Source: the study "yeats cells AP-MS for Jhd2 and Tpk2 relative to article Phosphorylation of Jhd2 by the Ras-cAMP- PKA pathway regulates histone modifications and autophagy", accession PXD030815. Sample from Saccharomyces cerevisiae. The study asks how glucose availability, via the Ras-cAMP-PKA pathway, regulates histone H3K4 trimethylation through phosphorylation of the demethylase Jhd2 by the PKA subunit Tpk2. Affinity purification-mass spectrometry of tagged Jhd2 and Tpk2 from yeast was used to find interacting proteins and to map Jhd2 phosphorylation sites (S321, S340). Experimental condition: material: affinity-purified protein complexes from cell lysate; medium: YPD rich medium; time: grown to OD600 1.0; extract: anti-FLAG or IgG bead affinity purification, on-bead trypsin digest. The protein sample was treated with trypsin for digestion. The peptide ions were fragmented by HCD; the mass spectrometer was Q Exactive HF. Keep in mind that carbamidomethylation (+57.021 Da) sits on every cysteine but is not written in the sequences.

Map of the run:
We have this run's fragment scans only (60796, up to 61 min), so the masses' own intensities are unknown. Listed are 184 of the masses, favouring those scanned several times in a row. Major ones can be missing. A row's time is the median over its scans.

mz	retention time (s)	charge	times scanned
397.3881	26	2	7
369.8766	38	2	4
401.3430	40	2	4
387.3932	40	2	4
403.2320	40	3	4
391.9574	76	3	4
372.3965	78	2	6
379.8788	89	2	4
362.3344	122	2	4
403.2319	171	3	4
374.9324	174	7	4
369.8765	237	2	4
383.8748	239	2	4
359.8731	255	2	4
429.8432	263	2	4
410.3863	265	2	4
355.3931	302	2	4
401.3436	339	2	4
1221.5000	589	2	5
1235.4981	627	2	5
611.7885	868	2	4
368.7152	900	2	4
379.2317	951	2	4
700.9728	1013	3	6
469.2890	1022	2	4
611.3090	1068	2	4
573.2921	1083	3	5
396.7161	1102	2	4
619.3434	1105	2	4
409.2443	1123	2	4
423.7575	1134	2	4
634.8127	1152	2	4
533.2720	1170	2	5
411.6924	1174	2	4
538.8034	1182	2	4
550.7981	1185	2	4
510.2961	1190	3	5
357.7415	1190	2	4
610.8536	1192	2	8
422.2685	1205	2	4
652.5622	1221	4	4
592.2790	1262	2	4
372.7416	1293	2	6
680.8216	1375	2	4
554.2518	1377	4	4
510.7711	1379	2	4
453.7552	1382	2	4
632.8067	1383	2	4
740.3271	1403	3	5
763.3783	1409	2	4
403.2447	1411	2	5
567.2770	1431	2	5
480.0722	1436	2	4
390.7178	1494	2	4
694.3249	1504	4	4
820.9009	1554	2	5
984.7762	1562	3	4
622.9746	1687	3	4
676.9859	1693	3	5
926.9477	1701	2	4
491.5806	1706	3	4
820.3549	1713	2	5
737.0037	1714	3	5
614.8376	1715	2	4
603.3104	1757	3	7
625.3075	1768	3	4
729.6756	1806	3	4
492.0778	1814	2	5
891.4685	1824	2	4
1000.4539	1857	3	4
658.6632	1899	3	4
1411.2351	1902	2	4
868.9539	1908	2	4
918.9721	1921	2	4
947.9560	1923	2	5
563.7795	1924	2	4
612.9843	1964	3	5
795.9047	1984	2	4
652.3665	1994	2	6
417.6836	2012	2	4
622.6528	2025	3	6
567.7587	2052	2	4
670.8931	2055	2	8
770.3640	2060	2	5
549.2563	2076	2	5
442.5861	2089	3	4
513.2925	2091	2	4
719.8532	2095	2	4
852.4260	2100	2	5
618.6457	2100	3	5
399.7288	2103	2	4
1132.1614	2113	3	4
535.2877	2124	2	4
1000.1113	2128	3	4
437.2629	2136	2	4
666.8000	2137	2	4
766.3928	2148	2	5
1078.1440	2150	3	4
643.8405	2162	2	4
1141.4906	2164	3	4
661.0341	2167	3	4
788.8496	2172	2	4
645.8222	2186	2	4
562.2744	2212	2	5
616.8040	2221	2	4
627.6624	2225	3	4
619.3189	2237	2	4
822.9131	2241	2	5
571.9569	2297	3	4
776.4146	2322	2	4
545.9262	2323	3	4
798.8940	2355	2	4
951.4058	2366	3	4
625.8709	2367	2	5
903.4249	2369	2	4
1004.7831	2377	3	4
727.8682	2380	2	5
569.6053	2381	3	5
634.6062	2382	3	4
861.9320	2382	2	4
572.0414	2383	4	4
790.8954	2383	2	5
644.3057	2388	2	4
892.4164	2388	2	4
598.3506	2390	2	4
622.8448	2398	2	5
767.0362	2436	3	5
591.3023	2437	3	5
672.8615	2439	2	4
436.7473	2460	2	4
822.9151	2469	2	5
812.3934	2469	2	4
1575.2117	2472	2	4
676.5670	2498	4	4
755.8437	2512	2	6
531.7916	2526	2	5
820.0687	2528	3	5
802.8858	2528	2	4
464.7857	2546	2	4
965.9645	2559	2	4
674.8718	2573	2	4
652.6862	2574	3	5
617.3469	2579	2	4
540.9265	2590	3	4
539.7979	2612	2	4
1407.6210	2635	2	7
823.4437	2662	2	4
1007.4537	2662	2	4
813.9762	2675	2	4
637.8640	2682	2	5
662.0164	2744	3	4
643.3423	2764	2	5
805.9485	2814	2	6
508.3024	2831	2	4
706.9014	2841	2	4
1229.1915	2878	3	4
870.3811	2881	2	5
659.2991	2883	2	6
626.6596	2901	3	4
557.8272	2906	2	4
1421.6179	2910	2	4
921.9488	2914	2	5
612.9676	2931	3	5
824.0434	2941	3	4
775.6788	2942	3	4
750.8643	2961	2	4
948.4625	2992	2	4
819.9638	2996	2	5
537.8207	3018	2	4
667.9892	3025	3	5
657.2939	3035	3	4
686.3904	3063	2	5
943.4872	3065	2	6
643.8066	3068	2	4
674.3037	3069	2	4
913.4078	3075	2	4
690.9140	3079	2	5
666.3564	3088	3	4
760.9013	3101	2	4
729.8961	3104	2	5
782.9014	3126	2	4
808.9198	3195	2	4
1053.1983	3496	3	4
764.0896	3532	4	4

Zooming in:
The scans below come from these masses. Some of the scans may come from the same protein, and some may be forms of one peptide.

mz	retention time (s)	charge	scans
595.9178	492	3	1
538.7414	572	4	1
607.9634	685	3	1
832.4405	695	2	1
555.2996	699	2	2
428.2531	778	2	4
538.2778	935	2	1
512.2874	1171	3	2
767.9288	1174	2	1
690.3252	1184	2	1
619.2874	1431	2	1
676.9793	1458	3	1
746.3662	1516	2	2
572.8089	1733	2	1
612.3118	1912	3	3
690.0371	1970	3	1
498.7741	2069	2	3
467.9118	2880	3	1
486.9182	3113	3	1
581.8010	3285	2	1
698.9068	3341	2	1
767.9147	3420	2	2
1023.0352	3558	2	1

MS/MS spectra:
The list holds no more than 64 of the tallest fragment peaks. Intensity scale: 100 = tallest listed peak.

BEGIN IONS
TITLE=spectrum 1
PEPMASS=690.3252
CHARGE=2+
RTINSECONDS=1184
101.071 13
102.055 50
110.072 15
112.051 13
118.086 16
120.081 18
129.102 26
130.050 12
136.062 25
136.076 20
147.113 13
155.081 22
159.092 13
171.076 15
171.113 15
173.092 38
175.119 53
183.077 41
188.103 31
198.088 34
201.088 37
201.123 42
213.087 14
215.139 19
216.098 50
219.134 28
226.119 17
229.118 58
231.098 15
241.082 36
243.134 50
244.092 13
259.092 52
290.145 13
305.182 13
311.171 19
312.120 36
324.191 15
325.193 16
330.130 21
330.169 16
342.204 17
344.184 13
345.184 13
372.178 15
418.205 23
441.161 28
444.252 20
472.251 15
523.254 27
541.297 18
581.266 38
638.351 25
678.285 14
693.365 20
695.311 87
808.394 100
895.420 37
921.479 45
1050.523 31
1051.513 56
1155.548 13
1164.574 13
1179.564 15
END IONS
Top hit: EAEELLNYQDR (high, 99%)
From: D-serine dehydratase (DSD1, P53095)
Assigned peaks:
101.071,imm(Q)
102.055,a1+
136.076,imm(Y)
173.092,a2+
175.119,y1+
183.077,b2-H2O+
201.088,b2+
290.145,y2+
312.120,b3-H2O+
330.130,b3+
372.178,internal-EEL
418.205,y3+
441.161,b4-H2O+
581.266,y4+
678.285,y5-NH3+
695.311,y5+
808.394,y6+
921.479,y7+
1050.523,y8+
1179.564,y9+

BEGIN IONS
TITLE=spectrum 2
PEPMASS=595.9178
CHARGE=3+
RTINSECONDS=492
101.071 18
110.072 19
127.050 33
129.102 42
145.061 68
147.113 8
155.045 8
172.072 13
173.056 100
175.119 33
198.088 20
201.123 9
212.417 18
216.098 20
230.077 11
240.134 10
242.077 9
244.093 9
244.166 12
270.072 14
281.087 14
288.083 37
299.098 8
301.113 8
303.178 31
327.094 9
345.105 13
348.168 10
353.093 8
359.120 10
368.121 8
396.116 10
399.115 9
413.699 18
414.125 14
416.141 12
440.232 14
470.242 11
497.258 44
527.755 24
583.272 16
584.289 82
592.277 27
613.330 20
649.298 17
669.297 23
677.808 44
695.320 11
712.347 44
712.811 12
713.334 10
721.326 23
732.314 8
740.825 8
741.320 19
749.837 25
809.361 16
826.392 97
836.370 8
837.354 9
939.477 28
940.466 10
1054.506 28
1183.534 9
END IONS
Top hit: DGDGSGNEDINQSGHQR (high, 99%)
From: Anaphase-promoting complex subunit CDC23 (CDC23, P16522)
Assigned peaks:
101.071,imm(Q)
110.072,imm(H)
145.061,a2+
155.045,b2-H2O+
172.072,internal-GN
173.056,b2+
175.119,y1+
198.088,internal-QS-H2O
216.098,internal-QS
230.077,internal-GDG
244.093,internal-NE
270.072,b3-H2O+
288.083,b3+
301.113,internal-GNE
303.178,y2+
327.094,b4-H2O+
345.105,b4+
348.168,y6-NH3++
359.120,internal-NED
413.699,y7++
414.125,b5-H2O+
416.141,internal-GNED
440.232,y3+
470.242,y8++
497.258,y4+
527.755,y9++
583.272,y10-H2O++
584.289,y5+
592.277,y10++
649.298,y11++
669.297,y12-NH3++
677.808,y12++
695.320,y6-NH3+
712.347,y6+
712.811,y13-NH3++
721.326,y13++
740.825,y14-H2O++
741.320,y14-NH3++
749.837,y14++
809.361,y7-NH3+
826.392,y7+
939.477,y8+
1054.506,y9+
1183.534,y10+

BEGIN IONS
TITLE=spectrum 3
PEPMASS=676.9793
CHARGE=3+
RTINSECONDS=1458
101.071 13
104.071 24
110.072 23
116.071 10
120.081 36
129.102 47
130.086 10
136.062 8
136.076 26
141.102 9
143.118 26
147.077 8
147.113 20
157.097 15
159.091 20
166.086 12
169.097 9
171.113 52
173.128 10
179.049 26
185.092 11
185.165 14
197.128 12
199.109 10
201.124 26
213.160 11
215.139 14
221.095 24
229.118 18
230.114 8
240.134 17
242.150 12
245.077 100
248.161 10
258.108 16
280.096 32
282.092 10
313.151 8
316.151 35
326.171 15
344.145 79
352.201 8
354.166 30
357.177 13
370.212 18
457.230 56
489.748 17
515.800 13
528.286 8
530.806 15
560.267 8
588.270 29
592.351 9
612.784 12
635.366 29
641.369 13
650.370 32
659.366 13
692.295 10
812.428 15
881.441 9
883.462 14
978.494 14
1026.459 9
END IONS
Top hit: TMKDDTIPTEDYEEITK (fairly high, 90%)
From: Uridine permease (FUI1, P38196)
Assigned peaks:
116.071,y2-NH3++
129.102,y1-H2O+
130.086,y1-NH3+
136.076,imm(Y)
147.113,y1+
248.161,y2+
612.784,y10++
692.295,b6+
1026.459,y8+

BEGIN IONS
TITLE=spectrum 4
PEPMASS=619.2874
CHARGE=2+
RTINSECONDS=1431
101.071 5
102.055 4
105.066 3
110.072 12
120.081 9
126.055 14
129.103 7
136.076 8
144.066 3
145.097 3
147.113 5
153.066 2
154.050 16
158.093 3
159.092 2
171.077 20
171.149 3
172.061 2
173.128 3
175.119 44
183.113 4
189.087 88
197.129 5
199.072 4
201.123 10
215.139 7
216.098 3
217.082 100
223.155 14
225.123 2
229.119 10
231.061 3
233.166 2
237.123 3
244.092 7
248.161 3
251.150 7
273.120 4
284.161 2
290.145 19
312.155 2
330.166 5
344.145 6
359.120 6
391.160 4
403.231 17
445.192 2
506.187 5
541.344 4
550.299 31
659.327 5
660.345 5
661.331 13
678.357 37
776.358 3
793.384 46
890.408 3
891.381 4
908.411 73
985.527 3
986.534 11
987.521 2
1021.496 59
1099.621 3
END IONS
Top hit: SELDDQFIDR (high, 99%)
From: Sphingolipid long chain base-responsive protein PIL1 (PIL1, P53252)
Assigned peaks:
101.071,imm(Q)
102.055,imm(E)
120.081,imm(F)
158.093,y1-NH3+
175.119,y1+
189.087,a2+
199.072,b2-H2O+
201.123,internal-LD-CO
216.098,internal-DQ-CO
217.082,b2+
229.119,internal-LD
231.061,internal-DD
244.092,internal-DQ
273.120,y2-NH3+
290.145,y2+
312.155,b3-H2O+
330.166,b3+
344.145,internal-LDD
359.120,internal-DDQ
391.160,internal-DQF
403.231,y3+
445.192,b4+
506.187,internal-DDQF
550.299,y4+
660.345,y5-H2O+
661.331,y5-NH3+
678.357,y5+
776.358,y6-NH3+
793.384,y6+
890.408,y7-H2O+
891.381,y7-NH3+
908.411,y7+
1021.496,y8+

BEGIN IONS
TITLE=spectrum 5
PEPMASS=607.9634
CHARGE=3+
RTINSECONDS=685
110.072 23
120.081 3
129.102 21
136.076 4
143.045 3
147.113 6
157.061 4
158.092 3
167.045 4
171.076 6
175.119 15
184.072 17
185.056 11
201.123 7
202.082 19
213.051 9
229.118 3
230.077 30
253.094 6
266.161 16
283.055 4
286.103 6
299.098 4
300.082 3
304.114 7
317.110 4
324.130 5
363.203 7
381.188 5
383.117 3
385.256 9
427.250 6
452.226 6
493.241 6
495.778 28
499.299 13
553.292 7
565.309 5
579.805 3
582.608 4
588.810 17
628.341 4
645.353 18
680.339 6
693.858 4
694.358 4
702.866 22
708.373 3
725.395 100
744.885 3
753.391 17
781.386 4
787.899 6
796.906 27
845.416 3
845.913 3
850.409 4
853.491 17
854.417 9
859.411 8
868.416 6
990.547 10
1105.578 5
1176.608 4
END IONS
Top hit: NDSTDLADHKPENPIR (high, 99%)
From: Uridine permease (FUI1, P38196)
Assigned peaks:
110.072,imm(H)
158.092,y1-NH3+
175.119,y1+
201.123,internal-DL-CO
202.082,a2+
213.051,b2-NH3+
229.118,internal-DL
230.077,b2+
253.094,internal-DH
266.161,internal-HK
286.103,internal-DST-H2O
299.098,b3-H2O+
300.082,b3-NH3+
304.114,internal-DST
317.110,b3+
324.130,internal-ADH
363.203,y6++
381.188,internal-DHK
385.256,y3+
427.250,y7++
452.226,internal-ADHK
495.778,y8++
499.299,y4+
553.292,y9++
579.805,y10-H2O++
588.810,y10++
628.341,y5+
645.353,y11++
693.858,y12-H2O++
694.358,y12-NH3++
702.866,y12++
708.373,y6-NH3+
725.395,y6+
753.391,y13++
787.899,y14-H2O++
796.906,y14++
845.416,y15-H2O++
845.913,y15-NH3++
853.491,y7+
854.417,y15++
990.547,y8+
1105.578,y9+
1176.608,y10+

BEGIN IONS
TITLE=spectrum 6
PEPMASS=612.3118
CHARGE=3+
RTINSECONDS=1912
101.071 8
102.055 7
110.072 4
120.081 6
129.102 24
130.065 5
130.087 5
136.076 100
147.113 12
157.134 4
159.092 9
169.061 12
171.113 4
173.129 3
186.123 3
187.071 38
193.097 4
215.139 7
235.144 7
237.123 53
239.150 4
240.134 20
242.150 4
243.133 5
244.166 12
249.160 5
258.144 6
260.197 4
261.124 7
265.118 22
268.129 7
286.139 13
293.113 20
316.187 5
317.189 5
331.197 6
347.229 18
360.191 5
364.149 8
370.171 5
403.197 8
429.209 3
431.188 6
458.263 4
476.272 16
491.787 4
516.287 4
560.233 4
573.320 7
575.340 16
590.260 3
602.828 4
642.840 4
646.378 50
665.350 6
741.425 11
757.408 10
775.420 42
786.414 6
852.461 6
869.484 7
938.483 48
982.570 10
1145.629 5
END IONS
Top hit: QTDHKEGVYEAVESLK as its M+2 isotope (fairly high, 90%)
From: Isocitrate dehydrogenase [NAD] subunit 1, mitochondrial (IDH1, P28834)
Assigned peaks:
101.071,a1+
102.055,imm(E)
110.072,imm(H)
129.102,y1-H2O+
130.087,y1-NH3+
136.076,imm(Y)
147.113,y1+
169.061,internal-EG-H2O
171.113,internal-AV
187.071,internal-EG
240.134,internal-KE-H2O
258.144,internal-KE
260.197,y2+
265.118,internal-YE-CO
268.129,internal-EGV-H2O
286.139,internal-EGV
293.113,internal-YE
347.229,y3+
364.149,internal-YEA
370.171,b6++
458.263,y4-H2O+
476.272,y4+
575.340,y5+
646.378,y6+
757.408,y7-H2O+
775.420,y7+
938.483,y8+

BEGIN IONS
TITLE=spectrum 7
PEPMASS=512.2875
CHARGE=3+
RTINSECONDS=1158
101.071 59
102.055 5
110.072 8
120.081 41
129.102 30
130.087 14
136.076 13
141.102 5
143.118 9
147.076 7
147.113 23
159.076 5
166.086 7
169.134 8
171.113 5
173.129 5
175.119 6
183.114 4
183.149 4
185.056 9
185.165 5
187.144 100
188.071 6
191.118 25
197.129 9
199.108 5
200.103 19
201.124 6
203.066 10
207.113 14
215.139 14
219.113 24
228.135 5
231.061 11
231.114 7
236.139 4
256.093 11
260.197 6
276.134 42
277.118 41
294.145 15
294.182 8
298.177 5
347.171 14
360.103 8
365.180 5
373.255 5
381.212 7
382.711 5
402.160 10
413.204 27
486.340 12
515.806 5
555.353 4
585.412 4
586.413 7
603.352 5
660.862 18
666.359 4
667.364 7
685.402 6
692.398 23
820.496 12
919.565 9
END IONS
Top hit: TLDSAQVKPTLSFK (high, 99%)
From: Sphingolipid long chain base-responsive protein PIL1 (PIL1, P53252)
Assigned peaks:
101.071,imm(Q)
120.081,imm(F)
129.102,y1-H2O+
130.087,y1-NH3+
147.113,y1+
187.144,a2+
197.129,b2-H2O+
215.139,b2+
294.182,y2+
298.177,y5++
381.212,y3+
402.160,internal-DSAQ
515.806,y9-NH3++
603.352,y11++
660.862,y12++
692.398,y6+
820.496,y7+
919.565,y8+

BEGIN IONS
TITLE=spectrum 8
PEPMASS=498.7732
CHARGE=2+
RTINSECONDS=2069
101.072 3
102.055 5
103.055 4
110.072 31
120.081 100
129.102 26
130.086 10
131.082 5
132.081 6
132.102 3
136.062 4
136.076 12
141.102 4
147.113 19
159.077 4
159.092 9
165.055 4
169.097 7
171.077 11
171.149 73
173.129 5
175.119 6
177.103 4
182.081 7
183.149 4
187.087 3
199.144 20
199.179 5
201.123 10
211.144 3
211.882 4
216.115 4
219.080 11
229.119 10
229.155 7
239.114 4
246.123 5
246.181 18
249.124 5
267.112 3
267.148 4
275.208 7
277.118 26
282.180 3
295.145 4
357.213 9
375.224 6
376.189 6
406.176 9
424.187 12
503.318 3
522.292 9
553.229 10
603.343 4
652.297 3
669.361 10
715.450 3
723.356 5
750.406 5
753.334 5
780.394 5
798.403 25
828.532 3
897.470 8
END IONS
Top hit: VVEFFEVK (high, 99%)
From: Uridine permease (FUI1, P38196)
Assigned peaks:
102.055,imm(E)
120.081,imm(F)
129.102,y1-H2O+
130.086,y1-NH3+
147.113,y1+
171.149,a2+
199.144,b2+
201.123,internal-VE-CO
229.119,internal-VE
229.155,y2-NH3+
246.181,y2+
249.124,internal-EF-CO
267.148,internal-FF-CO
277.118,internal-EF
295.145,internal-FF
357.213,y3-H2O+
375.224,y3+
376.189,internal-VEF
406.176,internal-EFF-H2O
424.187,internal-EFF
522.292,y4+
553.229,internal-EFFE
669.361,y5+
780.394,y6-H2O+
798.403,y6+
897.470,y7+

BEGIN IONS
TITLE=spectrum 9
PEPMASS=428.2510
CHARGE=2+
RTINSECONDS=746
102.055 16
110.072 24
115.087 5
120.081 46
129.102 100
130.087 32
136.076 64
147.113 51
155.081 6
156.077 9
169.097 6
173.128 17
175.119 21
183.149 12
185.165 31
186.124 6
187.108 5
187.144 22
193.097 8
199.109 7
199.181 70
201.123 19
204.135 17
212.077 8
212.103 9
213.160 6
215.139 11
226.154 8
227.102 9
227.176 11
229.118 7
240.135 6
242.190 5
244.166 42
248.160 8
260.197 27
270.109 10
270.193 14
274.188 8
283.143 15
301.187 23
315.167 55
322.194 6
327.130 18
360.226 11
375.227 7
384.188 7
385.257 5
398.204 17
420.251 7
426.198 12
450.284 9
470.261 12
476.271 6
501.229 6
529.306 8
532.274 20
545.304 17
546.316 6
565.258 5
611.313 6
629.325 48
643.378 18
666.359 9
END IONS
Top hit: LIPGDGVGK (high, 99%)
From: Isocitrate dehydrogenase [NAD] subunit 1, mitochondrial (IDH1, P28834)
Assigned peaks:
129.102,y1-H2O+
130.087,y1-NH3+
147.113,y1+
186.124,y2-H2O+
187.108,y2-NH3+
199.181,a2+
204.135,y2+
227.176,b2+
270.109,internal-PGD
315.167,y7++
327.130,internal-PGDG
360.226,y4+
426.198,internal-PGDGV
532.274,y6+
611.313,y7-H2O+
629.325,y7+

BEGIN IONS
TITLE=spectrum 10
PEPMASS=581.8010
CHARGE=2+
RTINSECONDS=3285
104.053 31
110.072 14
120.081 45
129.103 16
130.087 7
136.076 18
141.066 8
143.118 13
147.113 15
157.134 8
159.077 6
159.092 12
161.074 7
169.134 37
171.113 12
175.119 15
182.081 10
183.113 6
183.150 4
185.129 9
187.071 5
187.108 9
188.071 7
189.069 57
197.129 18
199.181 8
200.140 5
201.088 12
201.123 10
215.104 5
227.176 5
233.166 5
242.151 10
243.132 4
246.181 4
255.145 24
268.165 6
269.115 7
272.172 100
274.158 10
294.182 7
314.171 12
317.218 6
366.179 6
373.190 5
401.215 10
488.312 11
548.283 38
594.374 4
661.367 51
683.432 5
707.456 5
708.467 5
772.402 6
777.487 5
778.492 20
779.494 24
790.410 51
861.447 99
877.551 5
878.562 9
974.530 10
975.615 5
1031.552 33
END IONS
Top hit: MGIAELFEPR (high, 99%)
From: Rab GDP-dissociation inhibitor (GDI1, P39958)
Assigned peaks:
104.053,imm(M)
120.081,imm(F)
143.118,internal-GI-CO
157.134,internal-IA-CO
161.074,a2+
171.113,internal-GI
175.119,y1+
185.129,internal-IA
189.069,b2+
201.088,internal-AE
242.151,internal-GIA
243.132,internal-EL
255.145,y2-NH3+
272.172,y2+
274.158,a3+
314.171,internal-IAE
373.190,b4+
401.215,y3+
548.283,y4+
661.367,y5+
772.402,y6-H2O+
790.410,y6+
861.447,y7+
974.530,y8+
1031.552,y9+

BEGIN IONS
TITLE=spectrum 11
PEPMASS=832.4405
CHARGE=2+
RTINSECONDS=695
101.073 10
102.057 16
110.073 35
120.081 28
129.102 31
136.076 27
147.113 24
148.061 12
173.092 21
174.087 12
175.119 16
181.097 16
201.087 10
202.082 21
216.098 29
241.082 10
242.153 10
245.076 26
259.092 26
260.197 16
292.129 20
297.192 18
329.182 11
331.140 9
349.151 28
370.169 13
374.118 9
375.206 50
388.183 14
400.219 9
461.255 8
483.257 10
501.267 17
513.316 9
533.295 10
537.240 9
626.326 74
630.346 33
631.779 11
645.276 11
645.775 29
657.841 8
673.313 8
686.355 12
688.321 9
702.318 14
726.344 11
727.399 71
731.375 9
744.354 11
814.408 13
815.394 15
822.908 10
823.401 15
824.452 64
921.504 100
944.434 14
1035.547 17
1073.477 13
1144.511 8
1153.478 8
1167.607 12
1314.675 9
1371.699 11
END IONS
Top hit: TASQLQNPPPPPSTTK (fairly high, 90%)
From: Sphingolipid long chain base-responsive protein PIL1 (PIL1, P53252)
Assigned peaks:
129.102,y1-H2O+
147.113,y1+
173.092,b2+
329.182,internal-SQL
370.169,b4-H2O+
388.183,b4+
400.219,internal-ASQL
461.255,y9++
483.257,b5-H2O+
501.267,b5+
533.295,y5+
630.346,y6+
726.344,b7-NH3+
727.399,y7+
823.401,b8-NH3+
824.452,y8+
921.504,y9+
1035.547,y10+

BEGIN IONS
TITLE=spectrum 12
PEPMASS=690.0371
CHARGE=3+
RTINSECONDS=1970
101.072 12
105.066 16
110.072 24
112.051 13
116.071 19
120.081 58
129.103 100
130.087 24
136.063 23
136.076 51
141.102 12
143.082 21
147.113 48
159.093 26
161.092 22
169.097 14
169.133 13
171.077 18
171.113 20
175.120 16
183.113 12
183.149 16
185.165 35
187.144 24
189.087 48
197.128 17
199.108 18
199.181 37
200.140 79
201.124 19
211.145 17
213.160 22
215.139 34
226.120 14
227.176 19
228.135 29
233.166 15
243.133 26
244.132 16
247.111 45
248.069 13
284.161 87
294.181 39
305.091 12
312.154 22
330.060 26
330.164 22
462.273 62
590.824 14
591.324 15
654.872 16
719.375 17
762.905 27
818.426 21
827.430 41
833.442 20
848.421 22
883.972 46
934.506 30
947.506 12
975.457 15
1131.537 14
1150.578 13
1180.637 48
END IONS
Top hit: STIIETDKPHIELEPAFK (high, 99%)
From: Rab GDP-dissociation inhibitor (GDI1, P39958)
Assigned peaks:
110.072,imm(H)
120.081,imm(F)
129.103,y1-H2O+
130.087,y1-NH3+
147.113,y1+
161.092,a2+
171.077,b2-H2O+
183.113,y3++
189.087,b2+
284.161,b3-H2O+
294.181,y2+
462.273,y4+
590.824,y10++
591.324,y10++ isotope
654.872,y11++
719.375,internal-PHIELE
762.905,y13++
818.426,y14-H2O++
827.430,y14++
833.442,y7+
883.972,y15++
1180.637,y10+

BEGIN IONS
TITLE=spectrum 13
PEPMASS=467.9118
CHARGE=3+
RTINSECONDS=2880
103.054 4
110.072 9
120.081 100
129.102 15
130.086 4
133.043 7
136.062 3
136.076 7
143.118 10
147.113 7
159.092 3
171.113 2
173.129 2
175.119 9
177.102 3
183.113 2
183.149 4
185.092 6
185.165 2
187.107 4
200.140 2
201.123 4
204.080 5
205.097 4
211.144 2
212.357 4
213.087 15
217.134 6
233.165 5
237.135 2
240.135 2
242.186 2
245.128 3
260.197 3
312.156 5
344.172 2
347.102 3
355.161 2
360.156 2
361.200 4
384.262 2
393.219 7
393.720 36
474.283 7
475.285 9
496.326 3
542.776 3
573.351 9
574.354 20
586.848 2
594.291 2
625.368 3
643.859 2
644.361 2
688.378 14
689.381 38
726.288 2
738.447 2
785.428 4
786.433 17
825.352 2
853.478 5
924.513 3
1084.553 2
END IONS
Top hit: FGICADLEHVLK (high, 99%)
From: D-serine dehydratase (DSD1, P53095)
Assigned peaks:
110.072,imm(H)
120.081,imm(F)
129.102,y1-H2O+
130.086,y1-NH3+
133.043,imm(C(cam))
147.113,y1+
177.102,a2+
205.097,b2+
242.186,y2-H2O+
260.197,y2+
347.102,internal-CAD
496.326,y4+
542.776,y9++
625.368,y5+
738.447,y6+
853.478,y7+
924.513,y8+
1084.553,y9+

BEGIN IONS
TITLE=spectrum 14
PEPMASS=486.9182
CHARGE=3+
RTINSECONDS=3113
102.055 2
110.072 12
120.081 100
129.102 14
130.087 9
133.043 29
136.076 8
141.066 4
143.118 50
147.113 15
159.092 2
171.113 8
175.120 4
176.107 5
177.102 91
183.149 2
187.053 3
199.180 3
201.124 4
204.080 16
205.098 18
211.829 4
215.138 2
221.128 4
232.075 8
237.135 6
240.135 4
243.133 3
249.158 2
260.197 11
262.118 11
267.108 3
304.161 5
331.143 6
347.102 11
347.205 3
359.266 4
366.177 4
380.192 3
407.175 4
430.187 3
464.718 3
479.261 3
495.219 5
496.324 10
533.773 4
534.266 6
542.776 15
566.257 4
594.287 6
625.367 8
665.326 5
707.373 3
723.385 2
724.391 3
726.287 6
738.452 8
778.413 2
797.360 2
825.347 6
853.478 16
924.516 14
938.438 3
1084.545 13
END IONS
Compared with scan 13, this peptide measures about 57.02 Da heavier. Shared peaks include scan 13's y2+, y4+, y5+, y6+, y7+, y8+, y9+ and y9++. Moved by the same mass: that scan's b2+ to 262.118 (b3+ here).
Top hit: GFGICADLEHVLK (high, 99%)
From: D-serine dehydratase (DSD1, P53095)
Assigned peaks:
102.055,imm(E)
110.072,imm(H)
120.081,imm(F)
129.102,y1-H2O+
130.087,y1-NH3+
133.043,imm(C(cam))
143.118,internal-GI-CO
147.113,y1+
171.113,internal-GI
177.102,a2+
204.080,internal-CA-CO
205.098,b2+
215.138,internal-LE-CO
232.075,internal-CA
237.135,internal-HV
243.133,internal-LE
260.197,y2+
262.118,b3+
267.108,internal-EH
331.143,internal-GIC
347.102,internal-CAD
359.266,y3+
366.177,internal-EHV
380.192,internal-LEH
479.261,internal-LEHV
495.219,internal-DLEH
496.324,y4+
533.773,y9-H2O++
534.266,y9-NH3++
542.776,y9++
625.367,y5+
738.452,y6+
853.478,y7+
924.516,y8+
1084.545,y9+

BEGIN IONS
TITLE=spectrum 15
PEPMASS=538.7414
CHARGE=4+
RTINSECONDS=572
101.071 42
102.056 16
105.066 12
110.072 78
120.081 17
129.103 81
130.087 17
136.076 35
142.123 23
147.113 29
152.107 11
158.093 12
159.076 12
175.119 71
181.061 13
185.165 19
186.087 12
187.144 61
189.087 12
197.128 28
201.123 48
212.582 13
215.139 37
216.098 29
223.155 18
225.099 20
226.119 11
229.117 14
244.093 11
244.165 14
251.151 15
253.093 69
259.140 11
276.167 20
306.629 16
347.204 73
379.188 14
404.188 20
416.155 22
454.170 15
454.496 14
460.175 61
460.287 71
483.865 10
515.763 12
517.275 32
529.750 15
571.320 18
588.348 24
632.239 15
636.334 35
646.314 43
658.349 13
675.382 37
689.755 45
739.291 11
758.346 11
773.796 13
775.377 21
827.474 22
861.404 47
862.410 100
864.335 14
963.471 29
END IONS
Top hit: DHYSHENDHQDVSQLATR (high, 99%)
From: Zinc-regulated transporter 2 (ZRT2, Q12436)
Assigned peaks:
101.071,imm(Q)
102.056,imm(E)
110.072,imm(H)
136.076,imm(Y)
158.093,y1-NH3+
175.119,y1+
225.099,a2+
253.093,b2+
259.140,y2-NH3+
276.167,y2+
347.204,y3+
416.155,b3+
460.175,b11+++
460.287,y4+
571.320,y5-NH3+
588.348,y5+
632.239,b10++
658.349,y6-NH3+
675.382,y6+
689.755,b11++
739.291,b12++
773.796,b13-H2O++

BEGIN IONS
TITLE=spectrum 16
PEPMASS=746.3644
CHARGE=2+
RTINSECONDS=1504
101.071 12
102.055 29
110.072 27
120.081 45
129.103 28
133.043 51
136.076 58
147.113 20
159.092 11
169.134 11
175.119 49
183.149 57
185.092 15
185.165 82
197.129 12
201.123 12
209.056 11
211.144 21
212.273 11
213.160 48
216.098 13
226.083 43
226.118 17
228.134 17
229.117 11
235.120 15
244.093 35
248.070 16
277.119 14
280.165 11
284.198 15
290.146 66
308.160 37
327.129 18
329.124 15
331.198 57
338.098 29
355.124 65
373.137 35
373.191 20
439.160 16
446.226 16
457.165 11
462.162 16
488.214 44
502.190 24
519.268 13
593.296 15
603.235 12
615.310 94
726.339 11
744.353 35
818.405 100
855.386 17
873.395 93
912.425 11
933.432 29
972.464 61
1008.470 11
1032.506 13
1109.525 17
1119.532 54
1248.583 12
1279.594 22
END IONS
Top hit: VLCSVDPQFDPSK (high, 99%)
From: D-serine dehydratase (DSD1, P53095)
Assigned peaks:
101.071,imm(Q)
120.081,imm(F)
129.103,y1-H2O+
133.043,imm(C(cam))
147.113,y1+
185.165,a2+
213.160,b2+
331.198,y3+
373.191,b3+
446.226,y4+
462.162,internal-CSVD
488.214,internal-DPQF
593.296,y5+
818.405,y7+
933.432,y8+
1032.506,y9+
1119.532,y10+

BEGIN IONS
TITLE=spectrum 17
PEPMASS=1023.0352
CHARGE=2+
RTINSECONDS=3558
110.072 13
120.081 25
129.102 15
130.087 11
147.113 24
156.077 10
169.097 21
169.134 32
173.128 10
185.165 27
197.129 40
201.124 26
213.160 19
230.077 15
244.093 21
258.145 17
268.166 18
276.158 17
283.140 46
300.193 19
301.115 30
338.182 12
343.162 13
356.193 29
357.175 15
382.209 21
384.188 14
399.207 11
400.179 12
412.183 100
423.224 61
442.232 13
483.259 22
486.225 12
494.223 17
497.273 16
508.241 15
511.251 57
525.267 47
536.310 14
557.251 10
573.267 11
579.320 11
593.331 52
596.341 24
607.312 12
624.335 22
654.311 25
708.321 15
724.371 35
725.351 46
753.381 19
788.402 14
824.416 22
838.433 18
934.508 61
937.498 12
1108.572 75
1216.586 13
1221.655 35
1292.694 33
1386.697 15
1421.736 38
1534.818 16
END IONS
Top hit: VPANEIEAISSPLMGIFEK (high, 99%)
From: Rab GDP-dissociation inhibitor (GDI1, P39958)
Assigned peaks:
120.081,imm(F)
129.102,y1-H2O+
130.087,y1-NH3+
147.113,y1+
169.097,internal-PA
169.134,a2+
173.128,internal-IS-CO
197.129,b2+
201.124,internal-IS
244.093,internal-NE
258.145,y2-H2O+
268.166,b3+
276.158,y2+
283.140,internal-PAN
357.175,internal-NEI
382.209,b4+
399.207,internal-PLMG
412.183,internal-PANE
423.224,y3+
483.259,a5+
494.223,b5-NH3+
511.251,b5+
525.267,internal-PANEI
536.310,y4+
593.331,y5+
596.341,a6+
607.312,b6-NH3+
624.335,b6+
654.311,internal-PANEIE
724.371,y6+
753.381,b7+
824.416,b8+
934.508,y8+
937.498,b9+
1108.572,y10+
1221.655,y11+
1292.694,y12+
1421.736,y13+
1534.818,y14+

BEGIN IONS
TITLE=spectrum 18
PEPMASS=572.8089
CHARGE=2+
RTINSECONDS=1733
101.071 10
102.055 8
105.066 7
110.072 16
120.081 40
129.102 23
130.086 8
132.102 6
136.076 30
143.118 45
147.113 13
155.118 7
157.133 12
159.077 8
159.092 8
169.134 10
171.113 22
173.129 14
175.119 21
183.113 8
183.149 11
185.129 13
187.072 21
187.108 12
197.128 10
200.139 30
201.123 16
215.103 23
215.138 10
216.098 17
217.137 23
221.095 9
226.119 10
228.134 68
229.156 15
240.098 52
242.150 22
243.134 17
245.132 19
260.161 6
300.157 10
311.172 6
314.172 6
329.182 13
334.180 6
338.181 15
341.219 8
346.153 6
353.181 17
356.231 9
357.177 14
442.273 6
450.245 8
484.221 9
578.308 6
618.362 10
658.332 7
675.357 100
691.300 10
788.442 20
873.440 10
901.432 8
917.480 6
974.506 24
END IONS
Top hit: GLGELPQGFAR (high, 99%)
From: Rab GDP-dissociation inhibitor (GDI1, P39958)
Assigned peaks:
101.071,imm(Q)
102.055,imm(E)
120.081,imm(F)
143.118,a2+
159.077,internal-GE-CO
171.113,b2+
175.119,y1+
187.072,internal-GE
200.139,a3+
215.138,internal-EL-CO
226.119,internal-PQ
228.134,b3+
243.134,internal-EL
300.157,internal-LGE
329.182,a4+
338.181,y6++
357.177,b4+
450.245,y4+
578.308,y5+
658.332,y6-NH3+
675.357,y6+
788.442,y7+
917.480,y8+
974.506,y9+

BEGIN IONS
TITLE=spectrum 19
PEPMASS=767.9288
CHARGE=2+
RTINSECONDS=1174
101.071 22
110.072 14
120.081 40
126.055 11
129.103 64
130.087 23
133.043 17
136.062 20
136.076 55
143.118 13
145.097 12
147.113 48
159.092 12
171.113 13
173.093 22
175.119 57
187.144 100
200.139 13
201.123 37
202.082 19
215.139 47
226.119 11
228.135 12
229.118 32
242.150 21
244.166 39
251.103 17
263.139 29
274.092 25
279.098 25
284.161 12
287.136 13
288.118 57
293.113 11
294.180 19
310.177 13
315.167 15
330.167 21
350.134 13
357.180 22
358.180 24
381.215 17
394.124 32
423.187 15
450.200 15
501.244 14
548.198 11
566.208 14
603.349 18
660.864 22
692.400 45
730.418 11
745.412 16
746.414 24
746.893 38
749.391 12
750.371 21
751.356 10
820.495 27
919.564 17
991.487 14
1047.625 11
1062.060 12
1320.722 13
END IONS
Same neutral mass as scan 7, in a different charge state and at about the same time. Shared peaks include that scan's y1+, y2+, y3+, y6+, y7+, y8+, y11++ and y12++.
Top hit: TLDSAQVKPTLSFK (high, 99%)
From: Sphingolipid long chain base-responsive protein PIL1 (PIL1, P53252)
Assigned peaks:
101.071,imm(Q)
120.081,imm(F)
129.103,y1-H2O+
130.087,y1-NH3+
147.113,y1+
187.144,a2+
215.139,b2+
287.136,internal-SAQ
294.180,y2+
330.167,b3+
381.215,y3+
603.349,y11++
660.864,y12++
692.400,y6+
820.495,y7+
919.564,y8+
1047.625,y9+
1320.722,y12+

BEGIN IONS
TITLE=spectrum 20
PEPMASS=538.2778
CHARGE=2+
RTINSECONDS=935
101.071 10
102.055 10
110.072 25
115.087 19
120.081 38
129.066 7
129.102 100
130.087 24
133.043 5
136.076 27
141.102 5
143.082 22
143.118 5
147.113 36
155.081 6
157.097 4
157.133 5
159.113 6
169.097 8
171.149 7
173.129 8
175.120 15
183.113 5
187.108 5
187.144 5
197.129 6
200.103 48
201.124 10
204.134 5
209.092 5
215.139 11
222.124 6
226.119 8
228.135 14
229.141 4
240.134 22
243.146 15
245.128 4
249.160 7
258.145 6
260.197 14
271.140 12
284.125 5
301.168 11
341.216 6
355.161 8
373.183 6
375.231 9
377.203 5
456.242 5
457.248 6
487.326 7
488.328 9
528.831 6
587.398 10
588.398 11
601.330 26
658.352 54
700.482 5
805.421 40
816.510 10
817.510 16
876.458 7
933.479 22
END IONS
Top hit: AAGAFGPELSR (high, 99%)
From: Sphingolipid long chain base-responsive protein PIL1 (PIL1, P53252)
Assigned peaks:
102.055,imm(E)
115.087,a2+
120.081,imm(F)
143.082,b2+
175.120,y1+
200.103,b3+
243.146,a4+
245.128,y2-NH3+
271.140,b4+
284.125,internal-GPE
301.168,y5++
375.231,y3+
601.330,y5+
658.352,y6+
805.421,y7+
876.458,y8+
933.479,y9+

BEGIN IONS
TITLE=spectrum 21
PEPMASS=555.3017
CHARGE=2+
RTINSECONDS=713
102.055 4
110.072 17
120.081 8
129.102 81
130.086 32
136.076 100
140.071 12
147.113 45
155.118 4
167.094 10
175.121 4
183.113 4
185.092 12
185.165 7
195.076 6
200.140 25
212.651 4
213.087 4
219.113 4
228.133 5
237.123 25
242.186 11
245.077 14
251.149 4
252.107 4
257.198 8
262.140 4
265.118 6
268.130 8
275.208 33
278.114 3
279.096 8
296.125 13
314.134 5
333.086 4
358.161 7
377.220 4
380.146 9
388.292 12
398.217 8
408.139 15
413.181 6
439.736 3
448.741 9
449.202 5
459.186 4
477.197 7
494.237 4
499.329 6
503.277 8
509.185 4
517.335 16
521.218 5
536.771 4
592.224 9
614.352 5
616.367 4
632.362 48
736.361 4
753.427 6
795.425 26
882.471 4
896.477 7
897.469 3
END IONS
Top hit: NIEHLENLK (high, 99%)
From: D-serine dehydratase (DSD1, P53095)
Assigned peaks:
102.055,imm(E)
110.072,imm(H)
129.102,y1-H2O+
130.086,y1-NH3+
147.113,y1+
200.140,a2+
228.133,b2+
242.186,y2-H2O+
377.220,y6++
494.237,b4+
503.277,y4+
616.367,y5+
736.361,b6+
753.427,y6+
882.471,y7+

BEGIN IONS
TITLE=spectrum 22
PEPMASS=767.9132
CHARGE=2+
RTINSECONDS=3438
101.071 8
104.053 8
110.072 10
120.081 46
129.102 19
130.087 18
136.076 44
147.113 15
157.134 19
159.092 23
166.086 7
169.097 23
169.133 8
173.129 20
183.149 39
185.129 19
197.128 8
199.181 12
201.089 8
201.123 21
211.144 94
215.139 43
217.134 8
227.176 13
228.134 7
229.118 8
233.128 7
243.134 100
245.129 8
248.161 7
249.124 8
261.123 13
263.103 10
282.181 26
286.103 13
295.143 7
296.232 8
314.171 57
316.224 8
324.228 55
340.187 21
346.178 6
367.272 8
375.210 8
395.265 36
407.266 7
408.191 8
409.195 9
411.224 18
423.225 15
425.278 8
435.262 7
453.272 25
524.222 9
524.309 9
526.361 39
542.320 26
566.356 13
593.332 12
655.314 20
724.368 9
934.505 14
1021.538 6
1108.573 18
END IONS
Relative to scan 17, this peptide measures about 510.24 Da lighter. Shared peaks include that scan's y1+, y3+, y5+, y6+, y8+ and y10+. Shifted by that mass: scan 17's b7+ to 243.134 (b2+ here), b8+ to 314.171 (b3+ here).
Top hit: IEAISSPLMGIFEK (high, 99%)
From: Rab GDP-dissociation inhibitor (GDI1, P39958)
Assigned peaks:
104.053,imm(M)
120.081,imm(F)
129.102,y1-H2O+
130.087,y1-NH3+
147.113,y1+
215.139,a2+
243.134,b2+
314.171,b3+
423.225,y3+
593.332,y5+
724.368,y6+
934.505,y8+
1021.538,y9+
1108.573,y10+

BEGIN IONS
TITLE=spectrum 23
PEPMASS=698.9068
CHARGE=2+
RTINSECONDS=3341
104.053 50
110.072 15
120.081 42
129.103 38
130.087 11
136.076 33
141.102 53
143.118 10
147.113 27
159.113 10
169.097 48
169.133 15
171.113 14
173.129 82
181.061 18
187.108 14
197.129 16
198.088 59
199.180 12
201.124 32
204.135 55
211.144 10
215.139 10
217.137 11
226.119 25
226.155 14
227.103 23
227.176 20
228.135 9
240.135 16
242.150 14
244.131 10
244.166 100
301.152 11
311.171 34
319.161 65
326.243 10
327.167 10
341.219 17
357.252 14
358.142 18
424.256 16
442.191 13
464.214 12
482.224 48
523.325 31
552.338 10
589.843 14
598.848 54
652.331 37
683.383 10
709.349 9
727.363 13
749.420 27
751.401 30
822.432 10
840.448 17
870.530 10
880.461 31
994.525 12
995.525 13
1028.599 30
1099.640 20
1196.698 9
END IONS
Top hit: SIPAGTDLTALLPK (high, 99%)
From: Uridine permease (FUI1, P38196)
Assigned peaks:
129.103,y1-H2O+
130.087,y1-NH3+
147.113,y1+
173.129,a2+
201.124,b2+
226.119,internal-PAG
226.155,y2-H2O+
244.166,y2+
327.167,internal-PAGT
357.252,y3+
442.191,internal-PAGTD
589.843,y12-H2O++
598.848,y12++
870.530,y8+
1028.599,y10+
1099.640,y11+
1196.698,y12+

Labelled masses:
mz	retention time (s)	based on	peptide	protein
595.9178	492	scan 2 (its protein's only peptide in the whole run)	DGDGSGNEDINQSGHQR	CDC23 (rests on one peptide)
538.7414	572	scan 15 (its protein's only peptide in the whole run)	DHYSHENDHQDVSQLATR	ZRT2 (rests on one peptide)
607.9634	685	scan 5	NDSTDLADHKPENPIR	FUI1
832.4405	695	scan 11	TASQLQNPPPPPSTTK	PIL1
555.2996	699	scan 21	NIEHLENLK	DSD1
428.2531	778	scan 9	LIPGDGVGK	IDH1
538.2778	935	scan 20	AAGAFGPELSR	PIL1
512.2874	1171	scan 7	TLDSAQVKPTLSFK	PIL1
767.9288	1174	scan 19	TLDSAQVKPTLSFK	PIL1
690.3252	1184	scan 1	EAEELLNYQDR	DSD1
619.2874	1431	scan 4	SELDDQFIDR	PIL1
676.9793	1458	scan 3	TMKDDTIPTEDYEEITK	FUI1
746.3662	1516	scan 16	VLCSVDPQFDPSK	DSD1
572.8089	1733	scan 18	GLGELPQGFAR	GDI1
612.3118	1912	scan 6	QTDHKEGVYEAVESLK as its M+2 isotope	IDH1
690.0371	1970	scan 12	STIIETDKPHIELEPAFK	GDI1
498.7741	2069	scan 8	VVEFFEVK	FUI1
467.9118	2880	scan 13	FGICADLEHVLK	DSD1
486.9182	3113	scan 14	GFGICADLEHVLK	DSD1
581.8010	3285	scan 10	MGIAELFEPR	GDI1
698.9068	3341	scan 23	SIPAGTDLTALLPK	FUI1
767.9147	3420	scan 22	IEAISSPLMGIFEK	GDI1
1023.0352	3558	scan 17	VPANEIEAISSPLMGIFEK	GDI1

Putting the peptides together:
- Scans 1, 13, 14, 16 and 21: 5 peptides of D-serine dehydratase (DSD1, P53095). These scans cover residues 90-100, 140-148, 235-247 and 342-354 of its 428 residues.
- Scans 3, 5, 8 and 23: 4 peptides of Uridine permease (FUI1, P38196). These scans cover residues 14-30, 75-98 and 439-452 of its 639 residues.
- Scans 4, 7, 11, 19 and 20: 4 peptides of Sphingolipid long chain base-responsive protein PIL1 (PIL1, P53252). These scans cover residues 14-29, 46-56, 112-121 and 262-275 of its 339 residues.
- Scans 6 and 9: 2 peptides of Isocitrate dehydrogenase [NAD] subunit 1, mitochondrial (IDH1, P28834). These scans cover residues 33-41 and 67-82 of its 360 residues.
- Scans 10, 12, 17, 18 and 22: 5 peptides of Rab GDP-dissociation inhibitor (GDI1, P39958). These scans cover residues 127-145, 238-248, 365-382 and 392-401 of its 451 residues.